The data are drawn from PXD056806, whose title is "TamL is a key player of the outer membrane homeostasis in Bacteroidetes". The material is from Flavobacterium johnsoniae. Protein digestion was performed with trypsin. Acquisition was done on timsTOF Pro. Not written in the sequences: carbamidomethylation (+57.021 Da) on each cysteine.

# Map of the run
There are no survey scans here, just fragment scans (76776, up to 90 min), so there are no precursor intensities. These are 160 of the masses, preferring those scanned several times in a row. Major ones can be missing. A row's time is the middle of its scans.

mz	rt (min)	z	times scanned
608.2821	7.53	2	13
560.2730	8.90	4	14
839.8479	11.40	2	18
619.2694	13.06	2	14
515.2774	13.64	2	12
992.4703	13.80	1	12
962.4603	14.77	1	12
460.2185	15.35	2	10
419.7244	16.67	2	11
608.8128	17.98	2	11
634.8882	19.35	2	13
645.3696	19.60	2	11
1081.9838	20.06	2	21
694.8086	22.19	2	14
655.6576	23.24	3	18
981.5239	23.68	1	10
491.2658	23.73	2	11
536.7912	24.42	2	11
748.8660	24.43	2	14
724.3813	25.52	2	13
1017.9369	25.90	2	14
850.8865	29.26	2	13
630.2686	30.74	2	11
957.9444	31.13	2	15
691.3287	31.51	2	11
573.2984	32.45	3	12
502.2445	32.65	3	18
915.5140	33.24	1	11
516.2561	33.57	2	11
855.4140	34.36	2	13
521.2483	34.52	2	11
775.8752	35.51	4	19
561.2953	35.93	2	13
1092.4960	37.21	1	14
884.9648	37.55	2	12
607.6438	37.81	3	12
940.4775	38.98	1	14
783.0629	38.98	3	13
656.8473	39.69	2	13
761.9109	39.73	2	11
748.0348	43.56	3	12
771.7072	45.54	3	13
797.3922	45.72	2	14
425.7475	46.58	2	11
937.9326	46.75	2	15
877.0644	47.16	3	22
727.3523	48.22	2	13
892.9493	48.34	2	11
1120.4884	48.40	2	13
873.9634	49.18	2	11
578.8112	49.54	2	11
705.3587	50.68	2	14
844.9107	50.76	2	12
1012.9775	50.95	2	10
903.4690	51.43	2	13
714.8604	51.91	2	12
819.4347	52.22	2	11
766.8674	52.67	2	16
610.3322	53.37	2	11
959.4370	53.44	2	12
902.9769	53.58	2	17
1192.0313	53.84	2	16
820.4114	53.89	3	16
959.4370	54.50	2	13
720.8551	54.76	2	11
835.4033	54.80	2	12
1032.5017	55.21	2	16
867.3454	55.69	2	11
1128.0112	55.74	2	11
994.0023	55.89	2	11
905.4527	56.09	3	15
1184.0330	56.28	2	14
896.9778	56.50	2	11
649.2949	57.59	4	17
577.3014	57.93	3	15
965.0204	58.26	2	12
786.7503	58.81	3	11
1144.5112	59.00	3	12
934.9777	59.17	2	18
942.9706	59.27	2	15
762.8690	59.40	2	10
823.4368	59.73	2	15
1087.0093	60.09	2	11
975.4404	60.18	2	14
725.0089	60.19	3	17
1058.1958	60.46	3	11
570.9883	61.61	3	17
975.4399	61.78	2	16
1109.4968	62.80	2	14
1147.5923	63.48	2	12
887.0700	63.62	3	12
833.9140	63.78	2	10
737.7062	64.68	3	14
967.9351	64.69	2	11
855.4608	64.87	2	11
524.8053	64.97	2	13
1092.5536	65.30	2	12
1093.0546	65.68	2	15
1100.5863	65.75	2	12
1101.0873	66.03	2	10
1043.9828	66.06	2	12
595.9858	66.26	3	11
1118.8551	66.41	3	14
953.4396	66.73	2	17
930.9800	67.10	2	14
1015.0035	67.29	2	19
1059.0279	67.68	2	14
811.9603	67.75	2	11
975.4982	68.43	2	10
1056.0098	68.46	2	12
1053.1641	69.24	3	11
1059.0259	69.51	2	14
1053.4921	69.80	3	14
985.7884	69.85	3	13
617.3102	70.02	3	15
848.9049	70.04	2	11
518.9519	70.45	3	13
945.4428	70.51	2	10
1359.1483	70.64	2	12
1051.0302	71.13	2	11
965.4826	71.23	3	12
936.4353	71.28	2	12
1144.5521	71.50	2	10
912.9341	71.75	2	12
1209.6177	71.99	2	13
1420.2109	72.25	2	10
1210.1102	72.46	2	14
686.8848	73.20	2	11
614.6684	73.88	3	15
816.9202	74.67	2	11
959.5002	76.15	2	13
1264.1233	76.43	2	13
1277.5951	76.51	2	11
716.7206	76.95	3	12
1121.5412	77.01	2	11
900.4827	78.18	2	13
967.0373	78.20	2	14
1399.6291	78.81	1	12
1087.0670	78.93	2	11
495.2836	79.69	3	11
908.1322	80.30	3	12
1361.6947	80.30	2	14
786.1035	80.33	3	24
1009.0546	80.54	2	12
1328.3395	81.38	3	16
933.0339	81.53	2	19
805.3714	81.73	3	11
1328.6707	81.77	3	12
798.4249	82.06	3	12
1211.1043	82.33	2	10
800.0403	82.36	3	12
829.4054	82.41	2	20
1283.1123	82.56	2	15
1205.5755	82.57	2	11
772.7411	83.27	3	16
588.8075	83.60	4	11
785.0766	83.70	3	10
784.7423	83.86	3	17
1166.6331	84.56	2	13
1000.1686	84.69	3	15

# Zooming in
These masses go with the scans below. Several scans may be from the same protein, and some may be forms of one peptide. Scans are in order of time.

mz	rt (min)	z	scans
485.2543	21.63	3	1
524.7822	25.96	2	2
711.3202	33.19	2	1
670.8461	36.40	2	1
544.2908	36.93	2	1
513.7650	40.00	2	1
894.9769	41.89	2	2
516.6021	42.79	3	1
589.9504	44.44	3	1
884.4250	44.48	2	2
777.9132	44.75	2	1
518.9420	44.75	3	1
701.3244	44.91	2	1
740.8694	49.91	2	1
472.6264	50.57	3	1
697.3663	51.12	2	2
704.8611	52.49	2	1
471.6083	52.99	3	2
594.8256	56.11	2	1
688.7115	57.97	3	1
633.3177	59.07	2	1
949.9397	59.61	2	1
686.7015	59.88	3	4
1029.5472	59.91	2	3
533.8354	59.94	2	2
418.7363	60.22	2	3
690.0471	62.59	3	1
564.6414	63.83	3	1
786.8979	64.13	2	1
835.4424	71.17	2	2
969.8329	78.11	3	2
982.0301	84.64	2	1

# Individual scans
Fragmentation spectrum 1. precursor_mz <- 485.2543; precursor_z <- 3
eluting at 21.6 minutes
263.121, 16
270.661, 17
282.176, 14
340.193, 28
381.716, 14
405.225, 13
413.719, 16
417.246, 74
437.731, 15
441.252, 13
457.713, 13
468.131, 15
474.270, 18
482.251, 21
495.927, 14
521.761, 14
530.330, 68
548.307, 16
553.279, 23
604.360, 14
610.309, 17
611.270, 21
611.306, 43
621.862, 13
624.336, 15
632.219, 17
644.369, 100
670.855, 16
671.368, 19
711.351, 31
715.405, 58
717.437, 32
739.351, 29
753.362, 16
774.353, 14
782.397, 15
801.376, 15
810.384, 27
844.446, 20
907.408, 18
Peak annotations:
m/z 417.246: y3
m/z 530.330: y4
m/z 644.369: y5
m/z 715.405: y6
m/z 844.446: y7
m/z 482.251: b6
m/z 610.309: b7
m/z 739.351: b8
m/z 810.384: b9
m/z 413.719: y7-H2O^2+
m/z 907.408: b10-NH3
m/z 711.351: a8
Candidate sequences:
- GGGRPGQEANIEIR (confidence 0.90)

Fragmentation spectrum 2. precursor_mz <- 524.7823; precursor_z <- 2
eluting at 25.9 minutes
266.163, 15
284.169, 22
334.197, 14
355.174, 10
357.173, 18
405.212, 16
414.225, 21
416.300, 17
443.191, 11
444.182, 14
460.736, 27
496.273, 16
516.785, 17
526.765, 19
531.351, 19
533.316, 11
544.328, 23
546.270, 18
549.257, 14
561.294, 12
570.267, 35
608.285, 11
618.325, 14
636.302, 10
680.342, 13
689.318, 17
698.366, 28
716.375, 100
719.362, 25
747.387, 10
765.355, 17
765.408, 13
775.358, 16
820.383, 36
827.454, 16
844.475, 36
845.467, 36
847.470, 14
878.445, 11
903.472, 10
Peak annotations:
m/z 284.169: y2
m/z 544.328: y4
m/z 716.375: y6
m/z 844.475: y7
m/z 496.273: y8^2+
m/z 618.325: b6
m/z 765.408: b7
m/z 266.163: y2-H2O
m/z 698.366: y6-H2O
m/z 827.454: y7-NH3
m/z 414.225: y7-NH3^2+
m/z 747.387: b7-H2O
Candidate sequences:
- GFKGDLFHK (confidence 0.99)

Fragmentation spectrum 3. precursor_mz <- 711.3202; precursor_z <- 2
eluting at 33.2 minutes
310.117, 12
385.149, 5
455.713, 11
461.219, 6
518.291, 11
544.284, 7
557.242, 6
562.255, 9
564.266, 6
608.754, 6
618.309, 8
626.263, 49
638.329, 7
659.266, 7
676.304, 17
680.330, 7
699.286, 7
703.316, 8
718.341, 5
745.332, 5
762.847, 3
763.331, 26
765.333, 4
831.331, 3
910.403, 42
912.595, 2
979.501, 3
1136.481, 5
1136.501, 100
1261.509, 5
Peak annotations:
m/z 461.219: y4
m/z 562.255: y5
m/z 676.304: y6
m/z 763.331: y7
m/z 910.403: y8
m/z 455.713: y8^2+
m/z 1136.501: y10
m/z 626.263: y11^2+
m/z 659.266: y6-NH3
m/z 745.332: y7-H2O
Candidate sequences:
- GLDPEFSNTGDNR (confidence 0.99)

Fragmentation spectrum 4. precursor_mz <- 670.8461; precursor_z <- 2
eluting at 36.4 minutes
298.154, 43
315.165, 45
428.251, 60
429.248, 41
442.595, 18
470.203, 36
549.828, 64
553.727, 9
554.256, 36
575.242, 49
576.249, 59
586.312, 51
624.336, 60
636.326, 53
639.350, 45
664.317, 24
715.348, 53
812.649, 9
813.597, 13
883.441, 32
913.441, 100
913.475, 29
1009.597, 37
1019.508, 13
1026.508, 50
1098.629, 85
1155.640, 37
Peak annotations:
m/z 913.441: y8
m/z 1026.508: y9
m/z 315.165: b3
m/z 428.251: b4
Candidate sequences:
- ADKIGGNVYEFK (confidence 0.60)

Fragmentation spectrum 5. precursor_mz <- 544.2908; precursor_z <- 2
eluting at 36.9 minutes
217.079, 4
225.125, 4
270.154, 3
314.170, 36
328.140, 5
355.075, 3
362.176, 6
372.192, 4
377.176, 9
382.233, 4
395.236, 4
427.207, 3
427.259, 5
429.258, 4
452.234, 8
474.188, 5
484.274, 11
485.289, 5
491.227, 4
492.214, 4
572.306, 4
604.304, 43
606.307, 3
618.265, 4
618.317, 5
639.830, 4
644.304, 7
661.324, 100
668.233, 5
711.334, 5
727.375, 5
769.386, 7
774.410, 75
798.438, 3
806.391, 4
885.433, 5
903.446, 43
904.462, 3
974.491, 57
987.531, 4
Peak annotations:
m/z 377.176: y3
m/z 491.227: y4
m/z 604.304: y5
m/z 661.324: y6
m/z 774.410: y7
m/z 903.446: y8
m/z 452.234: y8^2+
m/z 974.491: y9
m/z 314.170: b3
m/z 427.259: b4
m/z 484.274: b5
m/z 798.438: b8
m/z 474.188: y4-NH3
m/z 644.304: y6-NH3
m/z 885.433: y8-H2O
Candidate sequences:
- IAELGLNSDR (confidence 0.99)

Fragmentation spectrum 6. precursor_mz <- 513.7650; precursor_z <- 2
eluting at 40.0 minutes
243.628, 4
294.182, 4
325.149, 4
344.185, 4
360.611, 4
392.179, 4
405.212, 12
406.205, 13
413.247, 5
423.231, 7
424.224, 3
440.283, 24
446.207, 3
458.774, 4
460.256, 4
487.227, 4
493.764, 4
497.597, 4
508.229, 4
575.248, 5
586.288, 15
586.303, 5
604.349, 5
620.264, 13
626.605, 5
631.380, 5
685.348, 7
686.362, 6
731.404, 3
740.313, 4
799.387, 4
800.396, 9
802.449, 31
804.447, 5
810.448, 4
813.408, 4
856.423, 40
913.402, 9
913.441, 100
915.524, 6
Peak annotations:
m/z 294.182: y2
m/z 423.231: y3
m/z 586.288: y4
m/z 685.348: y5
m/z 856.423: y7
m/z 913.441: y8
m/z 405.212: y3-H2O
m/z 325.149: b4-NH3
m/z 424.224: b5-NH3
m/z 586.303: b6-H2O
m/z 392.179: int. VYE
Candidate sequences:
- IGGNVYEFK (confidence 0.99)

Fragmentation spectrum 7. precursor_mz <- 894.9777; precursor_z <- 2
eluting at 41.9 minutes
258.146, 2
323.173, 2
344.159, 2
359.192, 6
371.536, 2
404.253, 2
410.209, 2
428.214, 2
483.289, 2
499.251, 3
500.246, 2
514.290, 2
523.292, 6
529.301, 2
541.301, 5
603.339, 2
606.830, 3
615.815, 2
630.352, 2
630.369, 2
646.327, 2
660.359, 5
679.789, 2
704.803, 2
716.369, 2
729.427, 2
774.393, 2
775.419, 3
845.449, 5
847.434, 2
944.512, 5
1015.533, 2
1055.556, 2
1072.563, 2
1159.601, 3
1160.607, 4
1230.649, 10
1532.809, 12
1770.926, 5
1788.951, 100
Peak annotations:
m/z 404.253: y3
m/z 660.359: y5
m/z 1072.563: y9
m/z 1159.601: y10
m/z 1230.649: y11
m/z 615.815: y11^2+
m/z 258.146: b3
m/z 359.192: b4
m/z 630.352: b7
m/z 845.449: b9
m/z 944.512: b10
m/z 1015.533: b11
m/z 514.290: y4-H2O
m/z 1055.556: y9-NH3
m/z 606.830: y11-H2O^2+
m/z 428.214: b5-H2O
m/z 541.301: b6-H2O
m/z 1788.951: p
Candidate sequences:
- SAVTSLASQVANQQKEK (confidence 0.99)

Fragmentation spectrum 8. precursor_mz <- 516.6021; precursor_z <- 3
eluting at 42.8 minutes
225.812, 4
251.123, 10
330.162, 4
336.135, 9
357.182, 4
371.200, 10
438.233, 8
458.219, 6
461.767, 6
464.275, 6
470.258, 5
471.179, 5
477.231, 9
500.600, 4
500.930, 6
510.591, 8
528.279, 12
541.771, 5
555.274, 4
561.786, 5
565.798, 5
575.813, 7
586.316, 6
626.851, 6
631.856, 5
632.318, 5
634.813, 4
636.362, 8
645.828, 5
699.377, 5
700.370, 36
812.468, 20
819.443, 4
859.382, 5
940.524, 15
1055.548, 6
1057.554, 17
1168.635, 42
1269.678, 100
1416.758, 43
Peak annotations:
m/z 371.200: y3
m/z 699.377: y6
m/z 812.468: y7
m/z 940.524: y8
m/z 1055.548: y9
m/z 528.279: y9^2+
m/z 1168.635: y10
m/z 1269.678: y11
m/z 1416.758: y12
m/z 461.767: y8-H2O^2+
m/z 575.813: y10-H2O^2+
m/z 700.370: y12-NH3^2+
m/z 251.123: a2
m/z 510.591: p-H2O^3+
Candidate sequences:
- MFTIDQIKEAHSK (confidence 0.99)

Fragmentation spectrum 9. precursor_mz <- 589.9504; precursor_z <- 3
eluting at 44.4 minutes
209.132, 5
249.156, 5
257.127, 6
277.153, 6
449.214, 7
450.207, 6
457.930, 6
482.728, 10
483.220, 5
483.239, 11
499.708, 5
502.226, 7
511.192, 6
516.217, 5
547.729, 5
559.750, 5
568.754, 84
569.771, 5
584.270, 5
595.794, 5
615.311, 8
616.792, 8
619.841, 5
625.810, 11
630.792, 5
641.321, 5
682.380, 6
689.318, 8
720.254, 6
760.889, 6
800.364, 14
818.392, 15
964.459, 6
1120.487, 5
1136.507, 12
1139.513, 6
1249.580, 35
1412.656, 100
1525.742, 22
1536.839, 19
Peak annotations:
m/z 209.132: y3^2+
m/z 964.459: y8
m/z 482.728: y8^2+
m/z 1136.507: y10
m/z 568.754: y10^2+
m/z 1249.580: y11
m/z 1412.656: y12
m/z 1525.742: y13
m/z 800.364: y7-NH3
m/z 559.750: y10-H2O^2+
m/z 616.792: y11-NH3^2+
m/z 502.226: b5-NH3
m/z 615.311: b6-NH3
m/z 584.270: p-NH3^3+
m/z 277.153: int. IY
Candidate sequences:
- AGNIYIGDFGNNDNKR (confidence 0.90)

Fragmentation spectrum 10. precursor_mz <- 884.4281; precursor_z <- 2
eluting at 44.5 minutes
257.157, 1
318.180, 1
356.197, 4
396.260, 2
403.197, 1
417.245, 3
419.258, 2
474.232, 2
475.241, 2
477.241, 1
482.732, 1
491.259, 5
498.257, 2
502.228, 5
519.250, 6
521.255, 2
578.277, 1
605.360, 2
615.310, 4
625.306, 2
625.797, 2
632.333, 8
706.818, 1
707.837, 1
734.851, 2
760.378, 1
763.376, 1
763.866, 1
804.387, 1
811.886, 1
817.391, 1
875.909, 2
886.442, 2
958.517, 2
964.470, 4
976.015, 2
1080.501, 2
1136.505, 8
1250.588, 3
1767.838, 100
Same neutral mass as scan 9, in a different charge state and at about the same time. Recurring here: that scan's y8, y8^2+ and y10.
Peak annotations:
m/z 760.378: y6
m/z 817.391: y7
m/z 964.470: y8
m/z 482.732: y8^2+
m/z 1136.505: y10
m/z 625.306: y11^2+
m/z 706.818: y12^2+
m/z 763.376: y13^2+
m/z 356.197: b4
m/z 519.250: b5
m/z 632.333: b6
m/z 804.387: b8
m/z 811.886: y14-NH3^2+
m/z 502.228: b5-NH3
m/z 615.310: b6-NH3
m/z 491.259: a5
m/z 875.909: p-NH3^2+
m/z 1767.838: p
Candidate sequences:
- AGNIYIGDFGNNDNKR (confidence 0.90)

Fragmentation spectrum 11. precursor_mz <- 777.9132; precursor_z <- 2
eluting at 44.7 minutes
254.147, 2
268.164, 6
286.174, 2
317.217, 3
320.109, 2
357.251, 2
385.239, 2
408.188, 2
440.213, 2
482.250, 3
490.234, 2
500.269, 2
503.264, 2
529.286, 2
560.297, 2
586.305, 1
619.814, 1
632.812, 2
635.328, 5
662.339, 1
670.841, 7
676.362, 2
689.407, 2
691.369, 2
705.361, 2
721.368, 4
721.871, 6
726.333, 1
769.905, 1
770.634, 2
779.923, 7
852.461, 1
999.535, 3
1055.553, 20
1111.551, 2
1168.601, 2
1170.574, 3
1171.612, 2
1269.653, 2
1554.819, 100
Peak annotations:
m/z 317.217: y3
m/z 560.297: y5
m/z 1055.553: y9
m/z 1170.574: y10
m/z 1269.653: y11
m/z 635.328: y11^2+
m/z 670.841: y12^2+
m/z 721.368: y13^2+
m/z 286.174: b3
m/z 385.239: b4
m/z 500.269: b5
m/z 619.814: b11^2+
m/z 662.339: y12-NH3^2+
m/z 268.164: b3-H2O
m/z 357.251: a4
m/z 1554.819: p
m/z 721.871: y13^2+ iso1
Candidate sequences:
- LTAVDGFYKNEAVK (confidence 0.99)

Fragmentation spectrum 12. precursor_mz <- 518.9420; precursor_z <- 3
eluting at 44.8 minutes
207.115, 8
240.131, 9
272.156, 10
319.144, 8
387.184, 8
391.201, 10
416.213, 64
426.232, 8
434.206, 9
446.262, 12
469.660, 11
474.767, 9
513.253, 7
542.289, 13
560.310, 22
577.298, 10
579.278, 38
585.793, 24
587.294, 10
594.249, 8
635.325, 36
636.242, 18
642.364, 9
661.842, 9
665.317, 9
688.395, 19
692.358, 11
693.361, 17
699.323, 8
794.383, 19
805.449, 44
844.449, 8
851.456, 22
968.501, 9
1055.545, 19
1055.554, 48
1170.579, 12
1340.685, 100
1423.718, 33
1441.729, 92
The same neutral mass as scan 11, in a different charge state and at about the same time. Shared peaks include that scan's y5, y9, y10 and y11^2+.
Peak annotations:
m/z 446.262: y4
m/z 560.310: y5
m/z 688.395: y6
m/z 851.456: y7
m/z 426.232: y7^2+
m/z 1055.554: y9
m/z 1170.579: y10
m/z 585.793: y10^2+
m/z 635.325: y11^2+
m/z 1340.685: y12
m/z 1441.729: y13
m/z 542.289: y5-H2O
m/z 661.842: y12-H2O^2+
m/z 1423.718: y13-H2O
Candidate sequences:
- LTAVDGFYKNEAVK (confidence 0.99)

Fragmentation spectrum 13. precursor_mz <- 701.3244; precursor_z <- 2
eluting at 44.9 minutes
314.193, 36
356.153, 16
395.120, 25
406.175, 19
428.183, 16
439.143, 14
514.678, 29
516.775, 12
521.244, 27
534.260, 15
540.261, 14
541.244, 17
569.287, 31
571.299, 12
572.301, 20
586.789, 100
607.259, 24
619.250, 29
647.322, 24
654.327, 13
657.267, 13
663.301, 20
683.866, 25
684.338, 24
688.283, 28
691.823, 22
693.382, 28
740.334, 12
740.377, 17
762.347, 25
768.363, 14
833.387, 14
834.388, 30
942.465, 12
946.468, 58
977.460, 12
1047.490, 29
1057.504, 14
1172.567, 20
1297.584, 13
Peak annotations:
m/z 647.322: y5
m/z 762.347: y6
m/z 833.387: y7
m/z 946.468: y8
m/z 1172.567: y10
m/z 586.789: y10^2+
m/z 1057.504: y9-H2O
m/z 439.143: b4-NH3
Candidate sequences:
- DNPELADELEEK (confidence 0.90)

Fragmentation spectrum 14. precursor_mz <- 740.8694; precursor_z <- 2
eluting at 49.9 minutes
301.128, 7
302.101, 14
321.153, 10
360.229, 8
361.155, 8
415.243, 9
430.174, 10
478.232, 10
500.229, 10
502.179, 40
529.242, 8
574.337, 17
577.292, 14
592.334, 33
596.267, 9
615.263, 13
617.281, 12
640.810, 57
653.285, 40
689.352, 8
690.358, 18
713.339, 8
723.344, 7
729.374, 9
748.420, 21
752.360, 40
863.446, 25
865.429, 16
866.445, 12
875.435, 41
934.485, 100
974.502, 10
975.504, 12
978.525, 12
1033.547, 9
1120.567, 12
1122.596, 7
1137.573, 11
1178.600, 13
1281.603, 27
Peak annotations:
m/z 592.334: y6
m/z 748.420: y8
m/z 863.446: y9
m/z 934.485: y10
m/z 1033.547: y11
m/z 1120.567: y12
m/z 640.810: y13^2+
m/z 690.358: y14^2+
m/z 361.155: b3
m/z 430.174: b4-H2O
m/z 529.242: b5-H2O
Candidate sequences:
- TVCSVADGVSSLASK (confidence 0.99)
Probably co-isolated: DADAEIIVGGNYDK [z=2] - b5 502.179, y5 596.267, b6 615.263, y6 653.285, y7 752.360, y9 978.525, y11 1178.600

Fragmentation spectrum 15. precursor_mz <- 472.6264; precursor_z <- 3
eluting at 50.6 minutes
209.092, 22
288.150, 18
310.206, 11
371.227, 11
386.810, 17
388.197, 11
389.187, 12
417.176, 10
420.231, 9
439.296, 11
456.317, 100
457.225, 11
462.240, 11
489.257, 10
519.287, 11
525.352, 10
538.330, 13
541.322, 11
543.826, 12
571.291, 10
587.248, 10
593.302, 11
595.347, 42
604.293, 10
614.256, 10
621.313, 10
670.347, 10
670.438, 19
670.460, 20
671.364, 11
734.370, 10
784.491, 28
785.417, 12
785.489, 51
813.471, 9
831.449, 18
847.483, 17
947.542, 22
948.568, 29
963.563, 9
Peak annotations:
m/z 456.317: y4
m/z 670.460: y6
m/z 784.491: y7
m/z 947.542: y8
m/z 538.330: y9^2+
m/z 595.347: y10^2+
m/z 847.483: b7
m/z 439.296: y4-NH3
Candidate sequences:
- IINKYNTIPLVK (confidence 0.99)

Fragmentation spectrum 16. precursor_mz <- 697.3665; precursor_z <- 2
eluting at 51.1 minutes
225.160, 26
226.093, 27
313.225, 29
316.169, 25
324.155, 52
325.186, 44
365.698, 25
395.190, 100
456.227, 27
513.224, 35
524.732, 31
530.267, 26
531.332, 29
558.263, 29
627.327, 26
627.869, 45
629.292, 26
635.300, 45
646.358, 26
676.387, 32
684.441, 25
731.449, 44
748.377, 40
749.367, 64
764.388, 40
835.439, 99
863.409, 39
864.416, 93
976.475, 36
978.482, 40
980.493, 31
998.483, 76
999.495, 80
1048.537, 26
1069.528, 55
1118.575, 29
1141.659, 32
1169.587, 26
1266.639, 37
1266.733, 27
Peak annotations:
m/z 635.300: y6
m/z 748.377: y7
m/z 863.409: y8
m/z 976.475: y9
m/z 1118.575: y11
m/z 531.332: b5
m/z 646.358: b6
Candidate sequences:
- KFAAIDIGSNAMR (confidence 0.90)

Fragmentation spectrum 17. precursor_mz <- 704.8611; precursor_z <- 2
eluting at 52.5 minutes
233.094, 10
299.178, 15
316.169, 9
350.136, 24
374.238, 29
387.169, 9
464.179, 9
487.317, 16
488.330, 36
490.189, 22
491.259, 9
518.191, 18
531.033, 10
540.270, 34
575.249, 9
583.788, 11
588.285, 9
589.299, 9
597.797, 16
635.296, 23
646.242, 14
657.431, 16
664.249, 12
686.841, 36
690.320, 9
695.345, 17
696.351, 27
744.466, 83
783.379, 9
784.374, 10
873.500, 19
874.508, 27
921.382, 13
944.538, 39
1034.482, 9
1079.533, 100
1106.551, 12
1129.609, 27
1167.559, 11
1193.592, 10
Peak annotations:
m/z 374.238: y3
m/z 487.317: y4
m/z 657.431: y6
m/z 744.466: y7
m/z 873.500: y8
m/z 944.538: y9
m/z 1129.609: y11
m/z 350.136: b3
m/z 464.179: b4
m/z 664.249: b6
m/z 921.382: b9
m/z 1034.482: b10
m/z 518.191: b5-NH3
m/z 646.242: b6-H2O
m/z 695.345: p-H2O^2+
m/z 874.508: y8 iso1
Candidate sequences:
- YDANAESGIINIK as its M+1 isotope (confidence 0.99)

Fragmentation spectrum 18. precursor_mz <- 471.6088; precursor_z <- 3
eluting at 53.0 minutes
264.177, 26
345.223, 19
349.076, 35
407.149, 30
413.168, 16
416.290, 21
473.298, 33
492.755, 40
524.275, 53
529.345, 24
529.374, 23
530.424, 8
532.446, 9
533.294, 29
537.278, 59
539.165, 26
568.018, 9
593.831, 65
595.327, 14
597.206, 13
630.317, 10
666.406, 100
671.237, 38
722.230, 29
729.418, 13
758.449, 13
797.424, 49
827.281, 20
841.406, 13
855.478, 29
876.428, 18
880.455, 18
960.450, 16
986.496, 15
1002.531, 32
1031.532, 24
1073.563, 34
Peak annotations:
m/z 416.290: y3
m/z 529.374: y4
m/z 758.449: y6
m/z 1002.531: y8
m/z 1073.563: y9
m/z 537.278: y9^2+
m/z 593.831: y10^2+
m/z 855.478: y7-H2O
m/z 492.755: y8-H2O^2+
Candidate sequences:
- IILAEDNDILRK (confidence 0.99)

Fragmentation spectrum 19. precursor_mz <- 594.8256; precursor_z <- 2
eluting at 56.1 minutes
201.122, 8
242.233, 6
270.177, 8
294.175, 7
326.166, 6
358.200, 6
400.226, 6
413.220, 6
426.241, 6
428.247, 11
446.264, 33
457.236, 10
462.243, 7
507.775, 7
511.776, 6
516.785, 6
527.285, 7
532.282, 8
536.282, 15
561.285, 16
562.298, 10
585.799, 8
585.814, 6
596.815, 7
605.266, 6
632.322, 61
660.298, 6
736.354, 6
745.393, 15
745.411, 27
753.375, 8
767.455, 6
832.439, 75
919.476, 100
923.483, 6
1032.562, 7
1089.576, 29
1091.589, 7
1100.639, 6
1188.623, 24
Peak annotations:
m/z 446.264: y4
m/z 561.285: y5
m/z 632.322: y6
m/z 745.411: y7
m/z 832.439: y8
m/z 919.476: y9
m/z 1032.562: y10
m/z 516.785: y10^2+
m/z 1089.576: y11
m/z 270.177: b3
m/z 428.247: y4-H2O
m/z 507.775: y10-H2O^2+
m/z 536.282: y11-H2O^2+
m/z 426.241: b5-H2O
m/z 585.814: p-H2O^2+
m/z 201.122: int. LS
Candidate sequences:
- VGLSSLADEGIK (confidence 0.99)

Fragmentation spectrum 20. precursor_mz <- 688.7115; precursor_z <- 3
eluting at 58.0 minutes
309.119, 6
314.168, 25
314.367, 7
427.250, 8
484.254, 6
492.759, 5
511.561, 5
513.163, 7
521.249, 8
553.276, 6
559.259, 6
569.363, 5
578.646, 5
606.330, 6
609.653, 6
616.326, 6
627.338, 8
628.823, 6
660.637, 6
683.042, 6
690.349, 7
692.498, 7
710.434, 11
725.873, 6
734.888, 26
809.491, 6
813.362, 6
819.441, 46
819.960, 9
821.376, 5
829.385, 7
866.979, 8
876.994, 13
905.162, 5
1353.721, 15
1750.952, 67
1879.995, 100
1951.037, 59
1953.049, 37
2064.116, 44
Relative to scan 5, the neutral mass is about 976.55 Da heavier. The peaks in common include scan 5's b3 and b4. Shifted by that mass: scan 5's y3 to 1353.721 (y12 here), y7 to 1750.952 (y16 here), y8 to 1879.995 (y17 here), y9 to 1951.037 (y18 here).
Peak annotations:
m/z 484.254: y4
m/z 710.434: y6
m/z 809.491: y7
m/z 1353.721: y12
m/z 819.441: y15^2+
m/z 1750.952: y16
m/z 1879.995: y17
m/z 627.338: y17^3+
m/z 1951.037: y18
m/z 314.168: b3
m/z 427.250: b4
m/z 866.979: y16-H2O^2+
m/z 725.873: b14-NH3^2+
m/z 683.042: p-NH3^3+
m/z 2064.116: p
Candidate sequences:
- IAELGLNSDRADVIIHATR (confidence 0.90)

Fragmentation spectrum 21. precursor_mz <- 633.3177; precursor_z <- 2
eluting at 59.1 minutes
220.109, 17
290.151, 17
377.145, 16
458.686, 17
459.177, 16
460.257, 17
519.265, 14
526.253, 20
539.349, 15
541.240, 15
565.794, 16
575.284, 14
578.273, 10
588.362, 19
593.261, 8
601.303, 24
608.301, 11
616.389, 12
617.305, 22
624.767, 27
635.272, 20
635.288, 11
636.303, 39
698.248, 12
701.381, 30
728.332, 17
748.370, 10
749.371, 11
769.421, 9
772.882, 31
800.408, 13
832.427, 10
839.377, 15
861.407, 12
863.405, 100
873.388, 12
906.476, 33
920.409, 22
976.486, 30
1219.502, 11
Against scan 16, the neutral mass is about 128.10 Da lighter. Recurring here: that scan's y6, y7, y8 and y9.
Peak annotations:
m/z 578.273: y5
m/z 635.288: y6
m/z 748.370: y7
m/z 863.405: y8
m/z 976.486: y9
m/z 290.151: b3
Candidate sequences:
- FAAIDIGSNAMR (confidence 0.90)

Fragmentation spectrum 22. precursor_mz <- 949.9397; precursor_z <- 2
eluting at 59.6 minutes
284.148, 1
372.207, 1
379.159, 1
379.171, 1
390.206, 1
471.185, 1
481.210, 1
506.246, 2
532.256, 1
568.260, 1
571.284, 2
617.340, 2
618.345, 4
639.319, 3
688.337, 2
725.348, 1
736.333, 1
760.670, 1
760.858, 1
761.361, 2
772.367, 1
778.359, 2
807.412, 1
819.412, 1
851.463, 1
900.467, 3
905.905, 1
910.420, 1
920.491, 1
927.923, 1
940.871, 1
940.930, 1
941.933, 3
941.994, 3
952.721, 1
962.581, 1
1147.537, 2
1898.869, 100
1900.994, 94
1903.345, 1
Peak annotations:
m/z 390.206: y3
m/z 617.340: y5
m/z 760.858: y12^2+
m/z 379.159: b3
m/z 639.319: b5
m/z 736.333: b6-H2O
m/z 940.930: p-H2O^2+
m/z 1898.869: p
m/z 761.361: y12^2+ iso1
Candidate sequences:
- TNYFIDDEHFINQSR (confidence 0.90)

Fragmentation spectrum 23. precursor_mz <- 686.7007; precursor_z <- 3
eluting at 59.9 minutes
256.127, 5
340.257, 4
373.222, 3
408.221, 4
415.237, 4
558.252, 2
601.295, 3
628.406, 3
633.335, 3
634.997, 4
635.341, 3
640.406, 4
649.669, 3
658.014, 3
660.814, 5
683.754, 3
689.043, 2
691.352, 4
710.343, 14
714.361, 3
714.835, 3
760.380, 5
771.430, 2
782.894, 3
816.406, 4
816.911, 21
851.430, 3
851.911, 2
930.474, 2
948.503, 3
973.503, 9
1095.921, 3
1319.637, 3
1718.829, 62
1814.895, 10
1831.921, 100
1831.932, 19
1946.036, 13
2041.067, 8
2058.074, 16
Peak annotations:
m/z 408.221: y3
m/z 633.335: y5
m/z 1319.637: y11
m/z 816.406: y14^2+
m/z 1718.829: y15
m/z 1831.921: y16
m/z 340.257: b3
m/z 640.406: b6
m/z 930.474: y8-NH3
m/z 1814.895: y16-NH3
Candidate sequences:
- LLISNVVEQDGKEPQFNK (confidence 0.90)

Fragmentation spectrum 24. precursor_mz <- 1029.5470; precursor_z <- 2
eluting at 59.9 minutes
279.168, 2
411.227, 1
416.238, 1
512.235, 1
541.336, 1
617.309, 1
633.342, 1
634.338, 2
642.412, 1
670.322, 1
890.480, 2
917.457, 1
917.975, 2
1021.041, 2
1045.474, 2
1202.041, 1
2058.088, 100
Peak annotations:
m/z 633.342: y5
m/z 890.480: y7
m/z 541.336: b5
m/z 1045.474: y9-NH3
m/z 1021.041: p-NH3^2+
m/z 2058.088: p
Candidate sequences:
- LLISNVVEQDGKEPQFNK (confidence 0.60)

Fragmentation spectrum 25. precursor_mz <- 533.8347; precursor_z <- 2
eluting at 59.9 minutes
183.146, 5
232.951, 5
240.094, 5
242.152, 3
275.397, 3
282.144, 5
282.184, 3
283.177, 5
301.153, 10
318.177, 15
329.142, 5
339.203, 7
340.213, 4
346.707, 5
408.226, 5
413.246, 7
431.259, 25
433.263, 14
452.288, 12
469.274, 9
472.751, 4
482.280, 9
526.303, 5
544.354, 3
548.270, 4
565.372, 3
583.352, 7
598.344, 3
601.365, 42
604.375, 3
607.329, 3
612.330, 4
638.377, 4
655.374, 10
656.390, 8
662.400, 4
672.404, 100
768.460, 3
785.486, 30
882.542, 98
Peak annotations:
m/z 318.177: y3
m/z 431.259: y4
m/z 544.354: y5
m/z 601.365: y6
m/z 672.404: y7
m/z 785.486: y8
m/z 882.542: y9
m/z 282.184: b3
m/z 301.153: y3-NH3
m/z 655.374: y7-NH3
m/z 768.460: y8-NH3
m/z 433.263: y9-NH3^2+
m/z 242.152: int. IAG
m/z 339.203: int. PIAG
m/z 452.288: int. PIAGI
m/z 565.372: int. PIAGII
Candidate sequences:
- IAPIAGIINGK (confidence 0.99)

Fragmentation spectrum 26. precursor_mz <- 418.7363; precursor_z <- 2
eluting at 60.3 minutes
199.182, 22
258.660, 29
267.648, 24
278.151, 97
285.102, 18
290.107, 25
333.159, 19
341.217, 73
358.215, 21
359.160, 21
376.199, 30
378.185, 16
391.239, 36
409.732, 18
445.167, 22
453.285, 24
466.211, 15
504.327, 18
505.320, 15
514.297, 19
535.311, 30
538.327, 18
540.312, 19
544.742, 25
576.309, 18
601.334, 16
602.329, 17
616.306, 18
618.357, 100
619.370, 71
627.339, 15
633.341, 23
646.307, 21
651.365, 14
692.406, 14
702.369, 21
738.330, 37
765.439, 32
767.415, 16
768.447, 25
Peak annotations:
m/z 278.151: y2
m/z 391.239: y3
m/z 504.327: y4
m/z 618.357: y5
m/z 765.439: y6
m/z 333.159: b3
m/z 601.334: y5-NH3
m/z 409.732: p-H2O^2+
m/z 358.215: int. LLM
Candidate sequences:
- AFNLLMK (confidence 0.99)

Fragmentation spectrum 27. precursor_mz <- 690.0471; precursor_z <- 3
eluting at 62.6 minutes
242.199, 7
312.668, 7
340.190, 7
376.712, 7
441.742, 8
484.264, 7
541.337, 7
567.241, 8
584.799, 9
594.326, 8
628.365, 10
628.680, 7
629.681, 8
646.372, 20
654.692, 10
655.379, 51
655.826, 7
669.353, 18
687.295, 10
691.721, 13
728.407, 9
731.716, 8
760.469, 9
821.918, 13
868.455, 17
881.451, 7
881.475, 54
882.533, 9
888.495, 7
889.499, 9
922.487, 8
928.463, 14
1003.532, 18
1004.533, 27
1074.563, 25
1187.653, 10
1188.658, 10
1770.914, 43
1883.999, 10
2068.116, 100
Peak annotations:
m/z 646.372: y5
m/z 888.495: y7
m/z 1003.532: y8
m/z 1074.563: y9
m/z 1187.653: y10
m/z 594.326: y10^2+
m/z 821.918: y14^2+
m/z 1770.914: y15
m/z 1883.999: y16
m/z 541.337: b5
m/z 655.379: b6
m/z 376.712: b7^2+
m/z 881.475: b8
m/z 628.365: y5-H2O
m/z 2068.116: p
m/z 340.190: int. PEL
m/z 1188.658: y10 iso1
Candidate sequences:
- ALIKDNPELADELEEKIK (confidence 0.99)

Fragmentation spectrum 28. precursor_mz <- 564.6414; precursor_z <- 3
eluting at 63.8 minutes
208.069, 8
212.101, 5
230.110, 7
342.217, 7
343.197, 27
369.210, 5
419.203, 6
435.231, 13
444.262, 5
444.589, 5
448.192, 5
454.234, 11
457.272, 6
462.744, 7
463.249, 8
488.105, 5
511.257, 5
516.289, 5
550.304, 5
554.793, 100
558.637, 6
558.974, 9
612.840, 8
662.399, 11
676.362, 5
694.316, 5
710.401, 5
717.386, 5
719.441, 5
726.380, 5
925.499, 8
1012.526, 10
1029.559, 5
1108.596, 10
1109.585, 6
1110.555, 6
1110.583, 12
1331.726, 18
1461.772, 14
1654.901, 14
Peak annotations:
m/z 435.231: y3
m/z 662.399: y5
m/z 462.744: y7^2+
m/z 1108.596: y9
m/z 554.793: y9^2+
m/z 343.197: b4
m/z 1331.726: y11-H2O
m/z 717.386: y12-NH3^2+
m/z 454.234: b5-NH3
m/z 1012.526: b10-H2O
m/z 558.637: p-H2O^3+
m/z 558.974: p-NH3^3+
Candidate sequences:
- AGLTQIPSDFVKPYR (confidence 0.90)

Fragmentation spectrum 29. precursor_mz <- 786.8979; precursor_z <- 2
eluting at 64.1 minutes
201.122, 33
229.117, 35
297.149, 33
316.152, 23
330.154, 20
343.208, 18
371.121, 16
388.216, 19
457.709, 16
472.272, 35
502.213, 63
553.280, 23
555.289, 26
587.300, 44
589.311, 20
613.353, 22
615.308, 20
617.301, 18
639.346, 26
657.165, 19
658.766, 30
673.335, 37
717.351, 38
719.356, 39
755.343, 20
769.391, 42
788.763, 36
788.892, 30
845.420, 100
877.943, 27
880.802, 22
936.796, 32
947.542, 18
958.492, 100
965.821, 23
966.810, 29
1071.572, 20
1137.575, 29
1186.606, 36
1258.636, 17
Peak annotations:
m/z 717.351: y6
m/z 845.420: y7
m/z 958.492: y8
m/z 1071.572: y9
m/z 1186.606: y10
m/z 229.117: b2
m/z 316.152: b3
m/z 502.213: b5
m/z 615.308: b6
m/z 201.122: a2
m/z 587.300: a6
Candidate sequences:
- DLSADIIQDDAIQR (confidence 0.99)

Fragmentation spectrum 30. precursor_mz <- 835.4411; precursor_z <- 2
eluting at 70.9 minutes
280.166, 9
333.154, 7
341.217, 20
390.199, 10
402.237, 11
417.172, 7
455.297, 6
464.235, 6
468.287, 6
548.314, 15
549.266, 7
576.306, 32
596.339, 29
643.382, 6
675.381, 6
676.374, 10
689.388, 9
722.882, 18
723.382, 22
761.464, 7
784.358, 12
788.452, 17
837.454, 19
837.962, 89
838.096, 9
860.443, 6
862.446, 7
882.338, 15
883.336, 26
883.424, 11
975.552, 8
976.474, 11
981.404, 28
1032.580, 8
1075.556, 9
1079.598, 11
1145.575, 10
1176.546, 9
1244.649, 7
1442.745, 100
Peak annotations:
m/z 860.443: y8
m/z 1145.575: y11
m/z 1244.649: y12
m/z 1442.745: y14
m/z 596.339: b6
Candidate sequences:
- NIPTVAVDADDAISLR (confidence 0.90)

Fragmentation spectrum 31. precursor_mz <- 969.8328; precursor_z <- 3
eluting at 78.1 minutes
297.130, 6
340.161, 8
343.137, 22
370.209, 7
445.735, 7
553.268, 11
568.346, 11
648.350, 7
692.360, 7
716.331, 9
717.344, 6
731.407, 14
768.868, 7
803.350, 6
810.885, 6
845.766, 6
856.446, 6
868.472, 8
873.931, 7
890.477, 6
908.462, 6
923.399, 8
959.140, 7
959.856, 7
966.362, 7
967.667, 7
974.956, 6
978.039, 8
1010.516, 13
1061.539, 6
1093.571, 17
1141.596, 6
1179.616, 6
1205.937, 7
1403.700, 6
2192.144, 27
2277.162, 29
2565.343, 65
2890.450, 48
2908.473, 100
Peak annotations:
m/z 568.346: y5
m/z 731.407: y6
m/z 1093.571: y9
m/z 2277.162: y21
m/z 1179.616: y22-H2O^2+
Candidate sequences:
- LTDTTVPAFNIAIASNNASFQYPNLPK (confidence 0.60)

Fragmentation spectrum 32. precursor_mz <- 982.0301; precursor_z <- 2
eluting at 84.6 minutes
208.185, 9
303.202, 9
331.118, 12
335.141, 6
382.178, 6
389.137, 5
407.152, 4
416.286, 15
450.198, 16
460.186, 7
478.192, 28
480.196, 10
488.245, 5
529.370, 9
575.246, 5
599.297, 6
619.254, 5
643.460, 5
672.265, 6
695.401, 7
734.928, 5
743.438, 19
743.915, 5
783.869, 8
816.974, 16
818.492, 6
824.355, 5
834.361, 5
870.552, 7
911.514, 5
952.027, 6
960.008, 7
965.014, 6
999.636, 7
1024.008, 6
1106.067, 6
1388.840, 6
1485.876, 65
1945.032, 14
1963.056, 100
Peak annotations:
m/z 303.202: y3
m/z 416.286: y4
m/z 529.370: y5
m/z 1485.876: y13
m/z 743.438: y13^2+
m/z 816.974: y14^2+
m/z 478.192: b5
m/z 575.246: b6
m/z 734.928: y13-NH3^2+
m/z 460.186: b5-H2O
m/z 672.265: b7-NH3
m/z 450.198: a5
m/z 1963.056: p
Candidate sequences:
- SGADFPNYIQDLIILGVK (confidence 0.90)

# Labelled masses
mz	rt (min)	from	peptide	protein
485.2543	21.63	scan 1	GGGRPGQEANIEIR	SusC-like TonB-dependent receptor (A5FIC3)
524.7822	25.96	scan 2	GFKGDLFHK	Hypothetical lipoprotein (A5FA36)
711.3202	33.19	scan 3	GLDPEFSNTGDNR	SusC-like TonB-dependent receptor (A5FIC3)
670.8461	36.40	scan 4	ADKIGGNVYEFK (uncertain)	Hypothetical lipoprotein (A5FA36), if the peptide is right
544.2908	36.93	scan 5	IAELGLNSDR	Ppx/GppA phosphatase (A0A1M6XVZ3)
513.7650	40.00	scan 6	IGGNVYEFK	Hypothetical lipoprotein (A5FA36)
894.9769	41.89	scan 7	SAVTSLASQVANQQKEK	AsmA-like C-terminal region (A0A1M5G061)
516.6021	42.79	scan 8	MFTIDQIKEAHSK	Uncharacterized conserved protein YbcV, DUF1398 family (A0A1M5M3F6)
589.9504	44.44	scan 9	AGNIYIGDFGNNDNKR	Hypothetical lipoprotein (A5FA36)
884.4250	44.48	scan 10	AGNIYIGDFGNNDNKR	Hypothetical lipoprotein (A5FA36)
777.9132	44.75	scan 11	LTAVDGFYKNEAVK	DUF4197 domain-containing protein (A0A1M5NN67)
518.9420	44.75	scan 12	LTAVDGFYKNEAVK	DUF4197 domain-containing protein (A0A1M5NN67)
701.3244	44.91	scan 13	DNPELADELEEK	recA
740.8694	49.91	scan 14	TVCSVADGVSSLASK	Holin-X, holin superfamily III (A0A1J7C6N5)
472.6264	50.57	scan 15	IINKYNTIPLVK	DUF4197 domain-containing protein (A0A1M5NN67)
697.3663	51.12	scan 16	KFAAIDIGSNAMR	Ppx/GppA phosphatase (A0A1M6XVZ3)
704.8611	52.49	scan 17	YDANAESGIINIK as its M+1 isotope	TonB-dependent receptor (A5FAN6)
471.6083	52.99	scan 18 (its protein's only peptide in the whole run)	IILAEDNDILRK	Response regulator receiver protein (A5FCY9) (rests on one peptide)
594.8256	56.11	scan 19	VGLSSLADEGIK	DUF4197 domain-containing protein (A0A1M5NN67)
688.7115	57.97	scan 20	IAELGLNSDRADVIIHATR	Ppx/GppA phosphatase (A0A1M6XVZ3)
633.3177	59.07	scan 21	FAAIDIGSNAMR	Ppx/GppA phosphatase (A0A1M6XVZ3)
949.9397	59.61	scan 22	TNYFIDDEHFINQSR	TonB-dependent receptor (A5FAN6)
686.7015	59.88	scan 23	LLISNVVEQDGKEPQFNK	Ppx/GppA phosphatase (A0A1M6XVZ3)
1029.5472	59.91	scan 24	LLISNVVEQDGKEPQFNK (uncertain)	Ppx/GppA phosphatase (A0A1M6XVZ3), if the peptide is right
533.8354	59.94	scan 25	IAPIAGIINGK	AsmA-like C-terminal region (A0A1M5G061)
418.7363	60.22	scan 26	AFNLLMK	Ppx/GppA phosphatase (A0A1M6XVZ3)
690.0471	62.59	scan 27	ALIKDNPELADELEEKIK	recA
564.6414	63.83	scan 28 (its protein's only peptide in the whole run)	AGLTQIPSDFVKPYR	NADH-FMN oxidoreductase RutF, flavin reductase (DIM6/NTAB) family (A0A1M5GAY3) (rests on one peptide)
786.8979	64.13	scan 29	DLSADIIQDDAIQR	D-lactate dehydrogenase (A0A1M5UAT3)
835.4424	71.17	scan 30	NIPTVAVDADDAISLR	TonB-dependent receptor (A5FAN6)
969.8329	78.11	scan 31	LTDTTVPAFNIAIASNNASFQYPNLPK (uncertain)	AsmA-like C-terminal region (A0A1M5G061), if the peptide is right
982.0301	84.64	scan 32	SGADFPNYIQDLIILGVK	Uncharacterized conserved protein YbcV, DUF1398 family (A0A1M5M3F6)

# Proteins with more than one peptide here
- Scans 1 and 3: 2 peptides of SusC-like TonB-dependent receptor (Fjoh_2020, A5FIC3). These scans cover residues 160-173 and 968-980 of its 1005 residues.
- Scans 2, 6, 9 and 10: 3 peptides of Hypothetical lipoprotein (Fjoh_4930, A5FA36). These scans cover residues 92-107, 233-241 and 276-284 of its 286 residues. Scan 4 may belong here too.
- Scans 5, 16, 20, 21, 23 and 26: 6 peptides of Ppx/GppA phosphatase (SAMN05444388_1023, A0A1M6XVZ3). These scans cover residues 6-36, 70-76 and 244-262 of its 296 residues. Scan 24 may belong here too.
- Scans 7 and 25: 2 peptides of AsmA-like C-terminal region (SAMN05444388_101196, A0A1M5G061). These scans cover residues 631-641 and 798-814 of its 867 residues. Scan 31 may belong here too.
- Scans 8 and 32: 2 peptides of Uncharacterized conserved protein YbcV, DUF1398 family (SAMN05444388_10435, A0A1M5M3F6). These scans cover residues 1-13 and 16-33 of its 129 residues.
- Scans 11, 12, 15 and 19: 3 peptides of DUF4197 domain-containing protein (SAMN05444388_10568, A0A1M5NN67). These scans cover residues 60-73, 90-101 and 177-188 of its 239 residues.
- Scans 13 and 27: 2 peptides of Protein RecA (recA, A5FLA2). These scans cover residues 309-326 of its 335 residues.
- Scans 17, 22 and 30: 3 peptides of TonB-dependent receptor (Fjoh_4726, A5FAN6). These scans cover residues 155-170, 209-221 and 281-295 of its 803 residues.